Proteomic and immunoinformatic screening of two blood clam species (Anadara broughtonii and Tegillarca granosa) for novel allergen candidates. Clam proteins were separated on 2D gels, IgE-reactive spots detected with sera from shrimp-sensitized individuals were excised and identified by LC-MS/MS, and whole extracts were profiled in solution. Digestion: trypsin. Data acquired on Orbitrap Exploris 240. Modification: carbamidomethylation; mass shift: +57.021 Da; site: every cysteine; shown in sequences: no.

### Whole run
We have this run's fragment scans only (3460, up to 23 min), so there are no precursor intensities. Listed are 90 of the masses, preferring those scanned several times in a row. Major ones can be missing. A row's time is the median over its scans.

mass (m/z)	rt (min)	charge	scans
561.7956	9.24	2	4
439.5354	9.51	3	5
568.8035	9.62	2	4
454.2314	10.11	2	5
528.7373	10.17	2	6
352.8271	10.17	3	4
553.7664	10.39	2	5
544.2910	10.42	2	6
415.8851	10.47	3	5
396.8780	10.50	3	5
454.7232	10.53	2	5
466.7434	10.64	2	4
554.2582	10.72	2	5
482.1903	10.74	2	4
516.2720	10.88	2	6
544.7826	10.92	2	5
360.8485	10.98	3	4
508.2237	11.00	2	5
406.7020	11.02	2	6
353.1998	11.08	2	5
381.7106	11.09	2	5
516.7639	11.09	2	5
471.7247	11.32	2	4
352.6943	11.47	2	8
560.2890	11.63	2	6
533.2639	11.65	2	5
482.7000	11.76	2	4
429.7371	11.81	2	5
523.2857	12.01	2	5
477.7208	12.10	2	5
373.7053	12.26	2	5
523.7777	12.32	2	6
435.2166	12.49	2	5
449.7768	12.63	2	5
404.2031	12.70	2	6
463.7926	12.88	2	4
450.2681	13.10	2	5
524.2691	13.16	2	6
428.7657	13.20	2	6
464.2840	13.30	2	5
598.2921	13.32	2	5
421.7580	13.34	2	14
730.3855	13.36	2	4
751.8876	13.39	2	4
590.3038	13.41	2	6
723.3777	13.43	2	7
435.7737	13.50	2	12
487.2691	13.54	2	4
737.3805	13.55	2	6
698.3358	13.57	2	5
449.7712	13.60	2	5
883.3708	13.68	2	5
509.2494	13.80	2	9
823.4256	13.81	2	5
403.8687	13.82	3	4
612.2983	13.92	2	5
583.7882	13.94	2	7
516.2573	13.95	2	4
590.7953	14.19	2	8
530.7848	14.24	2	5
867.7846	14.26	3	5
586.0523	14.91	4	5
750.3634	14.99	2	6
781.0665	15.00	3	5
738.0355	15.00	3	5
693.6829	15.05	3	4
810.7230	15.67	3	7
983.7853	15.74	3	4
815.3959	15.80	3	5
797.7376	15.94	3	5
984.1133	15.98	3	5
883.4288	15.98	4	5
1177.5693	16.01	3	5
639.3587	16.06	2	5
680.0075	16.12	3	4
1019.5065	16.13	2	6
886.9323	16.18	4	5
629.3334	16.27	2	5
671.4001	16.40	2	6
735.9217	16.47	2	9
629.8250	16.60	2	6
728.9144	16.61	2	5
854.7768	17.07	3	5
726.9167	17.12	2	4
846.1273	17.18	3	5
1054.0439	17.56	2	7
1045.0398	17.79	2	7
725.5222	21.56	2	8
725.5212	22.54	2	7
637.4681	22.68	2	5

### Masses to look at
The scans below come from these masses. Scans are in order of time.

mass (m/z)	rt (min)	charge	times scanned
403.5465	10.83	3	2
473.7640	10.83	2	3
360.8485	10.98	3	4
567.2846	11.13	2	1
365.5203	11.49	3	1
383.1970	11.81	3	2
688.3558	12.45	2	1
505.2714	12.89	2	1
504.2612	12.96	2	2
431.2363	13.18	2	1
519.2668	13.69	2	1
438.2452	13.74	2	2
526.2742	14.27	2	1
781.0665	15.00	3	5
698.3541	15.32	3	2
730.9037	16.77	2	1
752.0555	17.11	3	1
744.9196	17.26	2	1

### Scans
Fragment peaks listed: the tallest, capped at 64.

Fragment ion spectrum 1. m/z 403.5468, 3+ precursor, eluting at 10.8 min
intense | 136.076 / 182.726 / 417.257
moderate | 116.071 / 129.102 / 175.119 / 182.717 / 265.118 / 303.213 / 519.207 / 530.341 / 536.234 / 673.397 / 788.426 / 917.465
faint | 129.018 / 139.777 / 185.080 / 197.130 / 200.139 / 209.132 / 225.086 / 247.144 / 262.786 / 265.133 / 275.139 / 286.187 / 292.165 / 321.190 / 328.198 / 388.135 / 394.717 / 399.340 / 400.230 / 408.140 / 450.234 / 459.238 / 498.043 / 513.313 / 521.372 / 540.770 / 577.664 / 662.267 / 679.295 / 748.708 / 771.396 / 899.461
Plausible peptides: {"KYEDE(+14.02)INKR": "90%"}
Peaks accounted for:
175.119	y1 +R
303.213	y2 +K
417.257	y3 +N
209.132	y3²⁺
530.341	y4 +I
673.397	y5 +E(+14.02)
788.426	y6 +D
394.717	y6²⁺
917.465	y7 +E
459.238	y7²⁺
540.770	y8²⁺ +Y
292.165	b2 +KY
536.234	b4 +ED
679.295	b5 +E(+14.02)
286.187	y2-NH3
400.230	y3-NH3
513.313	y4-NH3
328.198	y5-H2O²⁺
771.396	y6-NH3
899.461	y7-H2O
450.234	y7-H2O²⁺
275.139	b2-NH3
519.207	b4-NH3
662.267	b5-NH3
388.135	EDE(+14.02) internal
408.140	YED internal
136.076	Imm-Y

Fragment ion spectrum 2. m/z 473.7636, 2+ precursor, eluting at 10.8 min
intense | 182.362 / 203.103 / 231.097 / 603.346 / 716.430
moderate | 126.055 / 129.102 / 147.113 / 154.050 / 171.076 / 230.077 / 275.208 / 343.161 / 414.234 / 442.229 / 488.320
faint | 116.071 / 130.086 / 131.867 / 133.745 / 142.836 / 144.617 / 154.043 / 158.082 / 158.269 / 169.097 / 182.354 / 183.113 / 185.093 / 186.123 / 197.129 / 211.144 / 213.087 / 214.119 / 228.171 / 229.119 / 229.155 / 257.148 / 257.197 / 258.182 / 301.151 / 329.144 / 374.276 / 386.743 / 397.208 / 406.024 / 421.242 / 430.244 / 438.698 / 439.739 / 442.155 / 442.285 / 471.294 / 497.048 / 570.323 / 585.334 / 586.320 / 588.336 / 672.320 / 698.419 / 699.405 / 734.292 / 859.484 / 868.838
Plausible peptides: {"SE(+14.02)IDNVKK": "90%"}
Peaks accounted for:
147.113	y1 +K
275.208	y2 +K
374.276	y3 +V
488.320	y4 +N
603.346	y5 +D
716.430	y6 +I
859.484	y7 +E(+14.02)
430.244	y7²⁺
231.097	b2 +SE(+14.02)
672.320	b6
129.102	y1-H2O
130.086	y1-NH3
257.197	y2-H2O
258.182	y2-NH3
471.294	y4-NH3
585.334	y5-H2O
586.320	y5-NH3
698.419	y6-H2O
699.405	y6-NH3
421.242	y7-H2O²⁺
213.087	b2-H2O
203.103	a2
186.123	NV-CO internal
214.119	NV internal
228.171	VK internal
229.119	ID internal
229.155	E(+14.02)I-CO internal
230.077	DN internal
257.148	E(+14.02)I internal
329.144	DNV internal
343.161	IDN internal
442.229	IDNV internal

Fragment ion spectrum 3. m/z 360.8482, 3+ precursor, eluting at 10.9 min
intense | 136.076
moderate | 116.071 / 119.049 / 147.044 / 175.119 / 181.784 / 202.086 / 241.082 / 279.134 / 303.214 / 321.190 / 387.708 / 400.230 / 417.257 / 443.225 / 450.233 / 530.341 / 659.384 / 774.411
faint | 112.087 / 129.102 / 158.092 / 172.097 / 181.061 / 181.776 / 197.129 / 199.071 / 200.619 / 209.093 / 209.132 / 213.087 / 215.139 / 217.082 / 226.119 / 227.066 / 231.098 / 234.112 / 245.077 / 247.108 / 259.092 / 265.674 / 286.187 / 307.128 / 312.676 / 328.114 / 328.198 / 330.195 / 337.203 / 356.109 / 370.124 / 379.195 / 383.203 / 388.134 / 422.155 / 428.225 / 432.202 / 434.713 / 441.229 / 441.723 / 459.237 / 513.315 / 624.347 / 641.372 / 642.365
Relative to scan 1, the neutral mass is about 128.10 Da lighter. The peaks in common include that scan's y1, y2, y3, y3²⁺, y4 and y7²⁺.
Plausible peptides: {"YE(+14.02)DEINKR": "90%"}
Peaks accounted for:
175.119	y1 +R
303.214	y2 +K
417.257	y3 +N
209.132	y3²⁺
530.341	y4 +I
265.674	y4²⁺
659.384	y5 +E
330.195	y5²⁺
774.411	y6 +D
387.708	y6²⁺
459.237	y7²⁺ +E(+14.02)
307.128	b2 +YE(+14.02)
422.155	b3 +D
158.092	y1-NH3
286.187	y2-NH3
400.230	y3-NH3
200.619	y3-NH3²⁺
513.315	y4-NH3
641.372	y5-H2O
321.190	y5-H2O²⁺
379.195	y6-NH3²⁺
450.233	y7-H2O²⁺
279.134	a2
217.082	DE-CO internal
227.066	DE-H2O internal
231.098	E(+14.02)D-CO internal
241.082	E(+14.02)D-H2O internal
245.077	DE internal
259.092	E(+14.02)D internal
370.124	E(+14.02)DE-H2O internal
388.134	E(+14.02)DE internal
112.087	Imm-R-NH3
136.076	Imm-Y

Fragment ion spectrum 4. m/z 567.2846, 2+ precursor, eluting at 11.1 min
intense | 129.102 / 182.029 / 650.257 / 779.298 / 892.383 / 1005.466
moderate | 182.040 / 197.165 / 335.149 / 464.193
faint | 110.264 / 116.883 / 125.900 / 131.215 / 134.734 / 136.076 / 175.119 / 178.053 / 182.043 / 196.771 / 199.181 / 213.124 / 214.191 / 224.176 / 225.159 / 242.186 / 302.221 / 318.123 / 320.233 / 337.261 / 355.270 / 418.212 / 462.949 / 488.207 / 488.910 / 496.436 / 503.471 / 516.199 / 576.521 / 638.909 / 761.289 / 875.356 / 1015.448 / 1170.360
Plausible peptides: {"KLLEGEECR": "99%"}
Peaks accounted for:
175.119	y1 +R
335.149	y2 +C
464.193	y3 +E
650.257	y5 +GE
779.298	y6 +E
892.383	y7 +L
1005.466	y8 +L
242.186	b2 +KL
355.270	b3 +L
318.123	y2-NH3
761.289	y6-H2O
875.356	y7-NH3
224.176	b2-H2O
225.159	b2-NH3
337.261	b3-H2O
214.191	a2

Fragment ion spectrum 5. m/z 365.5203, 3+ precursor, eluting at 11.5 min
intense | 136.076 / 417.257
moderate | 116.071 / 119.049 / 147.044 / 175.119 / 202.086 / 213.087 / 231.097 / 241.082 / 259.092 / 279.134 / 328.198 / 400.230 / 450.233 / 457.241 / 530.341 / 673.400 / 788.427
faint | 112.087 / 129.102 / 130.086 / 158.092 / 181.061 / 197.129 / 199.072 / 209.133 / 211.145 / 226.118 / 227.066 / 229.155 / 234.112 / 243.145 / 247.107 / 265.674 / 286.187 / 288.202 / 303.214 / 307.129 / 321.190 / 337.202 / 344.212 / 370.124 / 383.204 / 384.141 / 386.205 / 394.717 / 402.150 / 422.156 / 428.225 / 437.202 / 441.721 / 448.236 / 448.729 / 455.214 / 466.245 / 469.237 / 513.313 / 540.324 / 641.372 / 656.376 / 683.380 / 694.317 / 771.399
Against scan 3, this peptide measures about 14.02 Da heavier. Shared peaks include scan 3's b2, b3, y1, y2, y3, y3²⁺, y4 and y4²⁺. Moved by the same mass, divided by the ion's charge: scan 3's y5 to 673.400, y5²⁺ to 337.202, y6 to 788.427, y6²⁺ to 394.717, y7²⁺ to 466.245.
Plausible peptides: {"YE(+14.02)DE(+14.02)INKR": "90%"}
Peaks accounted for:
175.119	y1 +R
303.214	y2 +K
417.257	y3 +N
209.133	y3²⁺
530.341	y4 +I
265.674	y4²⁺
673.400	y5 +E(+14.02)
337.202	y5²⁺
788.427	y6 +D
394.717	y6²⁺
466.245	y7²⁺ +E(+14.02)
307.129	b2 +YE(+14.02)
422.156	b3 +D
158.092	y1-NH3
286.187	y2-NH3
400.230	y3-NH3
513.313	y4-NH3
656.376	y5-NH3
328.198	y5-H2O²⁺
771.399	y6-NH3
386.205	y6-NH3²⁺
457.241	y7-H2O²⁺
279.134	a2
231.097	E(+14.02)D-CO internal
241.082	E(+14.02)D-H2O internal
243.145	NK internal
259.092	E(+14.02)D internal
384.141	E(+14.02)DE(+14.02)-H2O internal
402.150	E(+14.02)DE(+14.02) internal
112.087	Imm-R-NH3
136.076	Imm-Y

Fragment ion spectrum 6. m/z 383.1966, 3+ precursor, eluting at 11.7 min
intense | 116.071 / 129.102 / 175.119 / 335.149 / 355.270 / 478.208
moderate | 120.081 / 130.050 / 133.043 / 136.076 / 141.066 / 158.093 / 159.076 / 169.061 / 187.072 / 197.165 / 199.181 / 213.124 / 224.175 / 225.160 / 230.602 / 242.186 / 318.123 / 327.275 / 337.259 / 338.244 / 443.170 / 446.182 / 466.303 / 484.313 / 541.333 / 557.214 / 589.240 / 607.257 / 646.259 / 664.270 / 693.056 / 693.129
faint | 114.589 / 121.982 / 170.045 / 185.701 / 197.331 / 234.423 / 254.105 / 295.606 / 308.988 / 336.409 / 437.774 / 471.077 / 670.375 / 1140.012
Relative to scan 4, the neutral mass is about 14.01 Da heavier. Recurring here: that scan's b2, b3, y1 and y2. Moved by the same mass: that scan's y3 to 478.208, y5 to 664.270.
Plausible peptides: {"KLLEGEE(+14.02)CR": "90%"}
Peaks accounted for:
175.119	y1 +R
335.149	y2 +C
478.208	y3 +E(+14.02)
664.270	y5 +GE
242.186	b2 +KL
355.270	b3 +L
484.313	b4 +E
541.333	b5 +G
670.375	b6 +E
158.093	y1-NH3
318.123	y2-NH3
230.602	y3-H2O²⁺
589.240	y4-H2O
646.259	y5-H2O
224.175	b2-H2O
225.160	b2-NH3
337.259	b3-H2O
338.244	b3-NH3
466.303	b4-H2O
327.275	a3
159.076	EG-CO internal
169.061	EG-H2O internal
187.072	EG internal
133.043	Imm-C(cam)

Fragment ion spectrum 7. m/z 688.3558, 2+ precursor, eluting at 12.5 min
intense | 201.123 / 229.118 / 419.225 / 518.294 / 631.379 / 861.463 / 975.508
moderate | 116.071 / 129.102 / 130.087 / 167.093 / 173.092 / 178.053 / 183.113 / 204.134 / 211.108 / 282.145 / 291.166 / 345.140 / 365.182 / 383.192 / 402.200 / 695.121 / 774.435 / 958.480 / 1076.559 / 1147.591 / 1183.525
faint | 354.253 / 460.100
Plausible peptides: {"EVATNSE(+14.02)LVQSGK": "90%"}
Peaks accounted for:
204.134	y2 +GK
291.166	y3 +S
419.225	y4 +Q
518.294	y5 +V
631.379	y6 +L
774.435	y7 +E(+14.02)
861.463	y8 +S
975.508	y9 +N
1076.559	y10 +T
1147.591	y11 +A
229.118	b2 +EV
129.102	y1-H2O
130.087	y1-NH3
402.200	y4-NH3
958.480	y9-NH3
211.108	b2-H2O
282.145	b3-H2O
383.192	b4-H2O
201.123	a2
173.092	AT internal
345.140	NSE(+14.02) internal

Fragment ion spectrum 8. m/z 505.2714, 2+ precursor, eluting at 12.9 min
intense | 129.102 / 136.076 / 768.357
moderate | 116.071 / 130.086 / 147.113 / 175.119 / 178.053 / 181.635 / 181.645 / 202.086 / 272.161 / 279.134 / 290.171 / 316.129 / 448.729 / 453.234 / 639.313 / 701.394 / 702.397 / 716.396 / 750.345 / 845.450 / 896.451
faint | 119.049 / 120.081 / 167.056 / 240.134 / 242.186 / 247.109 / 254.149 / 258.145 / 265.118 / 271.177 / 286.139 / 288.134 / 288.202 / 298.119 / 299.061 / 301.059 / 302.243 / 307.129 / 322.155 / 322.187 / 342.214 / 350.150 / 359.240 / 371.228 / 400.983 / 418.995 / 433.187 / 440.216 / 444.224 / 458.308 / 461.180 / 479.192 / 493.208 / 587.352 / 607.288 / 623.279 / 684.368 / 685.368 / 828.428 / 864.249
Plausible peptides: {"IKEWYE(+14.02)K": "90%"}
Peaks accounted for:
147.113	y1 +K
290.171	y2 +E(+14.02)
453.234	y3 +Y
639.313	y4 +W
768.357	y5 +E
896.451	y6 +K
448.729	y6²⁺
242.186	b2 +IK
371.228	b3 +E
129.102	y1-H2O
130.086	y1-NH3
272.161	y2-H2O
750.345	y5-H2O
440.216	y6-NH3²⁺
444.224	KEW internal
461.180	EWY-H2O internal
479.192	EWY internal
493.208	WYE(+14.02) internal
607.288	KEWY internal
136.076	Imm-Y

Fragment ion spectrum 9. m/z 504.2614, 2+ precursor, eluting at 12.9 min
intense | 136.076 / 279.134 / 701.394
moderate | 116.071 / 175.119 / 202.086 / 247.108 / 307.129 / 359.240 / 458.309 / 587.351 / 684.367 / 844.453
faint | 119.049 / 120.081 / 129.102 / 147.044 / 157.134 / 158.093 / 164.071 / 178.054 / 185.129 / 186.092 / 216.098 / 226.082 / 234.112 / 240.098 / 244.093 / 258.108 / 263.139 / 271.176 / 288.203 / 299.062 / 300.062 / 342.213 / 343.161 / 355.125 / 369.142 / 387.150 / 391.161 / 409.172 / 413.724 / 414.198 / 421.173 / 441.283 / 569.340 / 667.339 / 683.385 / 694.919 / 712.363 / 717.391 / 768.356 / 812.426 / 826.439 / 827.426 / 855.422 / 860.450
Plausible peptides: {"YE(+14.02)NEVALR": "90%"}
Peaks accounted for:
175.119	y1 +R
288.203	y2 +L
359.240	y3 +A
458.309	y4 +V
587.351	y5 +E
701.394	y6 +N
844.453	y7 +E(+14.02)
307.129	b2 +YE(+14.02)
421.173	b3 +N
158.093	y1-NH3
271.176	y2-NH3
342.213	y3-NH3
441.283	y4-NH3
569.340	y5-H2O
683.385	y6-H2O
684.367	y6-NH3
826.439	y7-H2O
827.426	y7-NH3
413.724	y7-H2O²⁺
279.134	a2
157.134	AL-CO internal
185.129	AL internal
216.098	NE-CO internal
226.082	NE-H2O internal
240.098	E(+14.02)N-H2O internal
244.093	NE internal
258.108	E(+14.02)N internal
343.161	NEV internal
369.142	E(+14.02)NE-H2O internal
387.150	E(+14.02)NE internal
414.198	NEVA internal
136.076	Imm-Y

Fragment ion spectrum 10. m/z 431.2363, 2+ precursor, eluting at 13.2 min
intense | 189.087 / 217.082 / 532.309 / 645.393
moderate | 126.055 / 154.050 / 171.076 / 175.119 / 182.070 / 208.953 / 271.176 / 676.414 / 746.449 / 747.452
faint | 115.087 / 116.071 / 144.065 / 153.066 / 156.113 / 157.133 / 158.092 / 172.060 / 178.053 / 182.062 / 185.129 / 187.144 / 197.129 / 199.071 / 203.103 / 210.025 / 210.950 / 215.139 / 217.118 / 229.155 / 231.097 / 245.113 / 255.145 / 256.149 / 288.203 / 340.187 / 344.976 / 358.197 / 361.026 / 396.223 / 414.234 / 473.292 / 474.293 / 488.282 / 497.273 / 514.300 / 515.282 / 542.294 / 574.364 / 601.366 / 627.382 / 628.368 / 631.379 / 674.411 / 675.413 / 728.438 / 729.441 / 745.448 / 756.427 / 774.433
Plausible peptides: {"SEITE(+14.02)LR": "90%"}
Peaks accounted for:
175.119	y1 +R
288.203	y2 +L
532.309	y4 +TE(+14.02)
645.393	y5 +I
774.433	y6 +E
217.082	b2 +SE
158.092	y1-NH3
271.176	y2-NH3
414.234	y3-NH3
514.300	y4-H2O
515.282	y4-NH3
627.382	y5-H2O
628.368	y5-NH3
756.427	y6-H2O
199.071	b2-H2O
189.087	a2
187.144	IT-CO internal
197.129	IT-H2O internal
215.139	IT internal
217.118	TE(+14.02)-CO internal
245.113	TE(+14.02) internal
340.187	ITE(+14.02)-H2O internal
358.197	ITE(+14.02) internal

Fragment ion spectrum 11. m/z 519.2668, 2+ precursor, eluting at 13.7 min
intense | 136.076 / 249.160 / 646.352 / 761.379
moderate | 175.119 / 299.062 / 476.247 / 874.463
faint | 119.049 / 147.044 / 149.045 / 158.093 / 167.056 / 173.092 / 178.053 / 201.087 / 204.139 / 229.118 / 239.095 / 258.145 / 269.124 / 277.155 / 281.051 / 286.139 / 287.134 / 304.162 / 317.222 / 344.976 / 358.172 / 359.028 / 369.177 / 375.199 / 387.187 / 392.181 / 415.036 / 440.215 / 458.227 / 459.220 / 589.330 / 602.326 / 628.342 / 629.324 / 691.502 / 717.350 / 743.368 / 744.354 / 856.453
Plausible peptides: {"YLDGLTAER": "99%"}
Peaks accounted for:
175.119	y1 +R
304.162	y2 +E
375.199	y3 +A
476.247	y4 +T
589.330	y5 +L
646.352	y6 +G
761.379	y7 +D
874.463	y8 +L
277.155	b2 +YL
392.181	b3 +D
158.093	y1-NH3
287.134	y2-NH3
358.172	y3-NH3
459.220	y4-NH3
628.342	y6-H2O
629.324	y6-NH3
743.368	y7-H2O
744.354	y7-NH3
856.453	y8-H2O
249.160	a2
173.092	TA internal
201.087	AE internal
229.118	LD internal
286.139	LDG internal
387.187	DGLT internal
136.076	Imm-Y

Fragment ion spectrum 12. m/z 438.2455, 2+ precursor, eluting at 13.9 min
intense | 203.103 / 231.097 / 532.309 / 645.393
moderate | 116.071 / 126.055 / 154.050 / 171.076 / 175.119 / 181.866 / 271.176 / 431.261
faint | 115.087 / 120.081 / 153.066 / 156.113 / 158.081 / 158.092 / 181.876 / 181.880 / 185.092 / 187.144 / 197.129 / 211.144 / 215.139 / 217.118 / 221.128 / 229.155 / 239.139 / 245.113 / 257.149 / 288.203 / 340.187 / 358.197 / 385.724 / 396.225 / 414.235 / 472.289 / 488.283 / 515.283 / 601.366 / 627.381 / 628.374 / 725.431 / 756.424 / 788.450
Plausible peptides: {"TEITE(+14.02)LR": "90%"}
Peaks accounted for:
175.119	y1 +R
288.203	y2 +L
431.261	y3 +E(+14.02)
532.309	y4 +T
645.393	y5 +I
231.097	b2 +TE
158.092	y1-NH3
271.176	y2-NH3
414.235	y3-NH3
515.283	y4-NH3
627.381	y5-H2O
756.424	y6-H2O
203.103	a2
187.144	IT-CO internal
197.129	IT-H2O internal
215.139	IT internal
217.118	TE(+14.02)-CO internal
229.155	E(+14.02)L-CO internal
239.139	E(+14.02)L-H2O internal
245.113	TE(+14.02) internal
257.149	E(+14.02)L internal
340.187	ITE(+14.02)-H2O internal
358.197	ITE(+14.02) internal

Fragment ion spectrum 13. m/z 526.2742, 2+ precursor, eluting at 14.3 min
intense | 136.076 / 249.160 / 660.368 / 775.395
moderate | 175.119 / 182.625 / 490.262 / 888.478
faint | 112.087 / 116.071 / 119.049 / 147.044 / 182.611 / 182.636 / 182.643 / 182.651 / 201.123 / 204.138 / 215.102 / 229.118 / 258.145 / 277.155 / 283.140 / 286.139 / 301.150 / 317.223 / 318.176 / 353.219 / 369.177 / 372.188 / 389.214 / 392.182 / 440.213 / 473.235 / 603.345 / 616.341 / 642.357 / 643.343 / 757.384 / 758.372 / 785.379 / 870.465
Compared with scan 11, this peptide measures about 14.01 Da heavier. Recurring here: scan 11's b2, b3 and y1. Shifted by that mass: scan 11's y2 to 318.176, y3 to 389.214, y4 to 490.262, y5 to 603.345, y6 to 660.368.
Plausible peptides: {"YLDGLTAE(+14.02)R": "90%"}
Peaks accounted for:
175.119	y1 +R
318.176	y2 +E(+14.02)
389.214	y3 +A
490.262	y4 +T
603.345	y5 +L
660.368	y6 +G
775.395	y7 +D
888.478	y8 +L
277.155	b2 +YL
392.182	b3 +D
301.150	y2-NH3
372.188	y3-NH3
473.235	y4-NH3
642.357	y6-H2O
643.343	y6-NH3
757.384	y7-H2O
758.372	y7-NH3
870.465	y8-H2O
249.160	a2
201.123	LD-CO internal
215.102	AE(+14.02) internal
229.118	LD internal
286.139	LDG internal
112.087	Imm-R-NH3
136.076	Imm-Y

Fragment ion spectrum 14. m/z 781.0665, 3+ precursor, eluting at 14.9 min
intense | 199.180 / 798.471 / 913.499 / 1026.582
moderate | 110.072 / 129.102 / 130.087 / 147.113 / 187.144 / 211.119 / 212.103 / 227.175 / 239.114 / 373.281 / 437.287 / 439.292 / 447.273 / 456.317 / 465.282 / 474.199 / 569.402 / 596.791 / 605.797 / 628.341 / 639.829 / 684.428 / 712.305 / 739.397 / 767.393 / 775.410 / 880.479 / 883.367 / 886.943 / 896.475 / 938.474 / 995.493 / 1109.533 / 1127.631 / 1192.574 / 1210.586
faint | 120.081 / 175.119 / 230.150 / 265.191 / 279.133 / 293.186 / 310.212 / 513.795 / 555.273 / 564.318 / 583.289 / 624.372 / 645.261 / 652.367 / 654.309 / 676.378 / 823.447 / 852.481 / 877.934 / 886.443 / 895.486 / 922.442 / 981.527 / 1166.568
Plausible peptides: {"KDLYANTVLSGGFTMNPGIADR as its M+1 isotope": "50%"}
Peaks accounted for:
175.119	y1 +R
628.341	y6
120.081	Imm-F

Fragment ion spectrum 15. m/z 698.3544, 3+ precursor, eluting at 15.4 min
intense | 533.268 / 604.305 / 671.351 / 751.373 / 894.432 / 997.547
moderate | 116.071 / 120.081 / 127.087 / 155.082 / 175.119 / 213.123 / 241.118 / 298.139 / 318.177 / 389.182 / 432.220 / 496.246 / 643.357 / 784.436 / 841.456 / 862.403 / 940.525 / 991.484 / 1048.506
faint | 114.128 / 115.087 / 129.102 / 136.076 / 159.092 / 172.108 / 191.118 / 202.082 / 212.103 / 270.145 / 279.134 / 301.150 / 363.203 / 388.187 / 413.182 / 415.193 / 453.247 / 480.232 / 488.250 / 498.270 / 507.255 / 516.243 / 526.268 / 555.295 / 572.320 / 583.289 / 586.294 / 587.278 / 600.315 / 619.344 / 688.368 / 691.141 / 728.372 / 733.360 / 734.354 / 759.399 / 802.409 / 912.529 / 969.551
Plausible peptides: unidentified

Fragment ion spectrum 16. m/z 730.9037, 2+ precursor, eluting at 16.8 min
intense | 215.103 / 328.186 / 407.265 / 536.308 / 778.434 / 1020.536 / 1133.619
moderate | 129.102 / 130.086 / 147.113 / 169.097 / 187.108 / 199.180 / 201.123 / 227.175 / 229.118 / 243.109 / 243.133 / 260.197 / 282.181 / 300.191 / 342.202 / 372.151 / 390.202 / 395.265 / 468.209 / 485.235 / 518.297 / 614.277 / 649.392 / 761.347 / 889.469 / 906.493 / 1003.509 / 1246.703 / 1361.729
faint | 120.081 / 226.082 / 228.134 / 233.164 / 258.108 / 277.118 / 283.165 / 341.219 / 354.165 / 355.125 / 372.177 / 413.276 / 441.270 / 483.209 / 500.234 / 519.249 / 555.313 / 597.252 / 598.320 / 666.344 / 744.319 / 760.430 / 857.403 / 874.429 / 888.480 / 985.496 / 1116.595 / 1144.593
Plausible peptides: {"VDLLNQEIEFLK": "99%"}
Peaks accounted for:
147.113	y1 +K
260.197	y2 +L
407.265	y3 +F
536.308	y4 +E
649.392	y5 +I
778.434	y6 +E
906.493	y7 +Q
1020.536	y8 +N
1133.619	y9 +L
1246.703	y10 +L
1361.729	y11 +D
215.103	b2 +VD
328.186	b3 +L
441.270	b4 +L
555.313	b5 +N
129.102	y1-H2O
130.086	y1-NH3
518.297	y4-H2O
760.430	y6-H2O
888.480	y7-H2O
889.469	y7-NH3
1003.509	y8-NH3
1116.595	y9-NH3
666.344	b6-NH3
187.108	a2
300.191	a3
413.276	a4
199.180	LL-CO internal
201.123	DL-CO internal
227.175	LL internal
228.134	LN internal
229.118	DL internal
243.109	NQ internal
243.133	EI internal
258.108	QE internal
277.118	EF internal
341.219	LLN internal
342.202	DLL internal
354.165	EIE-H2O internal
372.151	NQE internal
372.177	EIE internal
390.202	IEF internal
485.235	LNQE internal
500.234	QEIE internal
519.249	EIEF internal
120.081	Imm-F

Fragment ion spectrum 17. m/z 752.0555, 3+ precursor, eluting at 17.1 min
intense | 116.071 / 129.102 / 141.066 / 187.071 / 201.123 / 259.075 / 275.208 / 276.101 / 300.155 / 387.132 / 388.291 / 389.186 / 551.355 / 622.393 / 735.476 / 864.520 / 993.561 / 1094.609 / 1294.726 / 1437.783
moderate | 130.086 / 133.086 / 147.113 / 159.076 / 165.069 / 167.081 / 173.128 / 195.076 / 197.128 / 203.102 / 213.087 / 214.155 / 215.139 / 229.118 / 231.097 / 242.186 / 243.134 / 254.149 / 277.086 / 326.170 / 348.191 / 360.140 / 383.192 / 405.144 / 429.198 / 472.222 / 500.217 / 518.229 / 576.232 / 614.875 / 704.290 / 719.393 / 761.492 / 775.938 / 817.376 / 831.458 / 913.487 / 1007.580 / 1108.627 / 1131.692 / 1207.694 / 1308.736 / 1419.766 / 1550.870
Plausible peptides: {"ADLEM(+15.99)QIE(+14.02)SLTEELAYLKK": "90%"}
Peaks accounted for:
147.113	y1 +K
275.208	y2 +K
388.291	y3 +L
551.355	y4 +Y
622.393	y5 +A
735.476	y6 +L
864.520	y7 +E
993.561	y8 +E
1094.609	y9 +T
1207.694	y10 +L
1294.726	y11 +S
1437.783	y12 +E(+14.02)
719.393	y12²⁺
1550.870	y13 +I
775.938	y13²⁺
913.487	y15²⁺ +M(+15.99)Q
187.071	b2 +AD
300.155	b3 +L
429.198	b4 +E
576.232	b5 +M(+15.99)
704.290	b6 +Q
817.376	b7 +I
129.102	y1-H2O
130.086	y1-NH3
1419.766	y12-H2O
831.458	y14-NH3²⁺
159.076	a2
173.128	SL-CO internal
197.128	LT-H2O internal
201.123	SL internal
203.102	E(+14.02)S-CO internal
213.087	E(+14.02)S-H2O internal
215.139	LT internal
229.118	DL internal
231.097	E(+14.02)S internal
242.186	LK internal
243.134	LE internal
259.075	EM(+15.99)-H2O internal
276.101	M(+15.99)Q internal
277.086	EM(+15.99) internal
348.191	LAY internal
360.140	TEE internal
387.132	EM(+15.99)Q-H2O internal
389.186	M(+15.99)QI internal
405.144	EM(+15.99)Q internal
518.229	LEM(+15.99)Q internal

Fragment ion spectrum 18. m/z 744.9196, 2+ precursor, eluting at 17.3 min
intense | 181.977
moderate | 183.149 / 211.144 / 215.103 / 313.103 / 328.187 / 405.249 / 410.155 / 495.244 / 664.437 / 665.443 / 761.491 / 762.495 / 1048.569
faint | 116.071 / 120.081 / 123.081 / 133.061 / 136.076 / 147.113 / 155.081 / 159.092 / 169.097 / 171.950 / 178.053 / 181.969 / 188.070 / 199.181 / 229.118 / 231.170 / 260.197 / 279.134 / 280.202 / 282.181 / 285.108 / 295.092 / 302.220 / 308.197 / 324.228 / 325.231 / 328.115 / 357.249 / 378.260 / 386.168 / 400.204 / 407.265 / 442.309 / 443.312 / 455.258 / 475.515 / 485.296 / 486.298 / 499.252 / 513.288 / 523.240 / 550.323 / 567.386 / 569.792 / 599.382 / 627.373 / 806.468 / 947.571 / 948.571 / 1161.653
Plausible peptides: {"VDLLNQE(+14.02)IE(+14.02)FLK": "40%"}
Peaks accounted for:
147.113	y1 +K
260.197	y2 +L
407.265	y3 +F
550.323	y4 +E(+14.02)
806.468	y6 +E(+14.02)I
1048.569	y8 +NQ
1161.653	y9 +L
215.103	b2 +VD
328.187	b3 +L
120.081	Imm-F

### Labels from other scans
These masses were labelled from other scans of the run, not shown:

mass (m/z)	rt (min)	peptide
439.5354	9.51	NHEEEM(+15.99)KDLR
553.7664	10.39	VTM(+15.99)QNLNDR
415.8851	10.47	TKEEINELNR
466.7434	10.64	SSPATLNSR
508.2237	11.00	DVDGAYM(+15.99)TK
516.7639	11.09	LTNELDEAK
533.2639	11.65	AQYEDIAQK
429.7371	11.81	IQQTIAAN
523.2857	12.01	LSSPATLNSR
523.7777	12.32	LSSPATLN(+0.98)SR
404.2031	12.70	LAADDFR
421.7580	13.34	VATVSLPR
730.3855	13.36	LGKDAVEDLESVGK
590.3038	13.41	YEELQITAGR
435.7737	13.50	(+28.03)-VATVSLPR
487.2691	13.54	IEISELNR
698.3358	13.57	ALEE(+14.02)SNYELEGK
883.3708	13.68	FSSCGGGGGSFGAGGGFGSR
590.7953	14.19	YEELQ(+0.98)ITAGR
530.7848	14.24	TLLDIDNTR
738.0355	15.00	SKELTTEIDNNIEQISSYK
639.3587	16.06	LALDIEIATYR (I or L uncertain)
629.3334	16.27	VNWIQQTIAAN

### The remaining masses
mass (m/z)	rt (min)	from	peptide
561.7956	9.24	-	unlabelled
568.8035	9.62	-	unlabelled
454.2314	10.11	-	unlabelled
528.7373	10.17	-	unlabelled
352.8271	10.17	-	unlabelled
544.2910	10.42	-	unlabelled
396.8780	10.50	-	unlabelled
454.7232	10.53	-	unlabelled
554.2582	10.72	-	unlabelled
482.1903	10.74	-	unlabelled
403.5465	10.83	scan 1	KYEDE(+14.02)INKR
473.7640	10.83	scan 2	SE(+14.02)IDNVKK
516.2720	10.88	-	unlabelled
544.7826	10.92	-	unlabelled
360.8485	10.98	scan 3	YE(+14.02)DEINKR
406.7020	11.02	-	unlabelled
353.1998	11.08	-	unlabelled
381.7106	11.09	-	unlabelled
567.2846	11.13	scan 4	KLLEGEECR
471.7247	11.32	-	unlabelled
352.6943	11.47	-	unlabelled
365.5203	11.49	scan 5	YE(+14.02)DE(+14.02)INKR
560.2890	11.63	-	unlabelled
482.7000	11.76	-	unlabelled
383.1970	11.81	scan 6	KLLEGEE(+14.02)CR
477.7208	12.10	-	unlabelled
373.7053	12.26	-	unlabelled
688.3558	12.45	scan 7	EVATNSE(+14.02)LVQSGK
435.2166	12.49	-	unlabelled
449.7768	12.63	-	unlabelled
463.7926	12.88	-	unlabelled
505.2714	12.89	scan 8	IKEWYE(+14.02)K
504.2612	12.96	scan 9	YE(+14.02)NEVALR
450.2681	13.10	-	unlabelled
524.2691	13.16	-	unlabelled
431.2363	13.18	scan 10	SEITE(+14.02)LR
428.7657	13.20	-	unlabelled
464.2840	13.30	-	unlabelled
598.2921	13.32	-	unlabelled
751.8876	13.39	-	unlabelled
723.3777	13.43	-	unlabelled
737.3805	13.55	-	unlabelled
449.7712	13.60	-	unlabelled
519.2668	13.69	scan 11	YLDGLTAER
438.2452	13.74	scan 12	TEITE(+14.02)LR
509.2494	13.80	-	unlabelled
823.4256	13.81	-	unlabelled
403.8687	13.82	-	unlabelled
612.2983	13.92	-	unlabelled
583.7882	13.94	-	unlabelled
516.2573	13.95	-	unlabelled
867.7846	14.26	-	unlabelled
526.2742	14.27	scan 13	YLDGLTAE(+14.02)R
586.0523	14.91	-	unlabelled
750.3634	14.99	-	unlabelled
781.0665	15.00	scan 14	KDLYANTVLSGGFTMNPGIADR as its M+1 isotope (uncertain)
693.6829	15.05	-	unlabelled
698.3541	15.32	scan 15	unlabelled
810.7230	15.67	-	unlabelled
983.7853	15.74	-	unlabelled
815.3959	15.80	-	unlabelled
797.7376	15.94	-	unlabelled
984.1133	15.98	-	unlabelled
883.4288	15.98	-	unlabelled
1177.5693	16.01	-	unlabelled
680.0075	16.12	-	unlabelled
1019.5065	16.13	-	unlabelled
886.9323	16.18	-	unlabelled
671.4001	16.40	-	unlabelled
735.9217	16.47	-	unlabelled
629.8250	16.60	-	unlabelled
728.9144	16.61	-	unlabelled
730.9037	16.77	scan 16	VDLLNQEIEFLK
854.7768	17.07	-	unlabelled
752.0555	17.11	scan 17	ADLEM(+15.99)QIE(+14.02)SLTEELAYLKK
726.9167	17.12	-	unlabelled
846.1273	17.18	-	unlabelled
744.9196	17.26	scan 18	VDLLNQE(+14.02)IE(+14.02)FLK (only a guess)
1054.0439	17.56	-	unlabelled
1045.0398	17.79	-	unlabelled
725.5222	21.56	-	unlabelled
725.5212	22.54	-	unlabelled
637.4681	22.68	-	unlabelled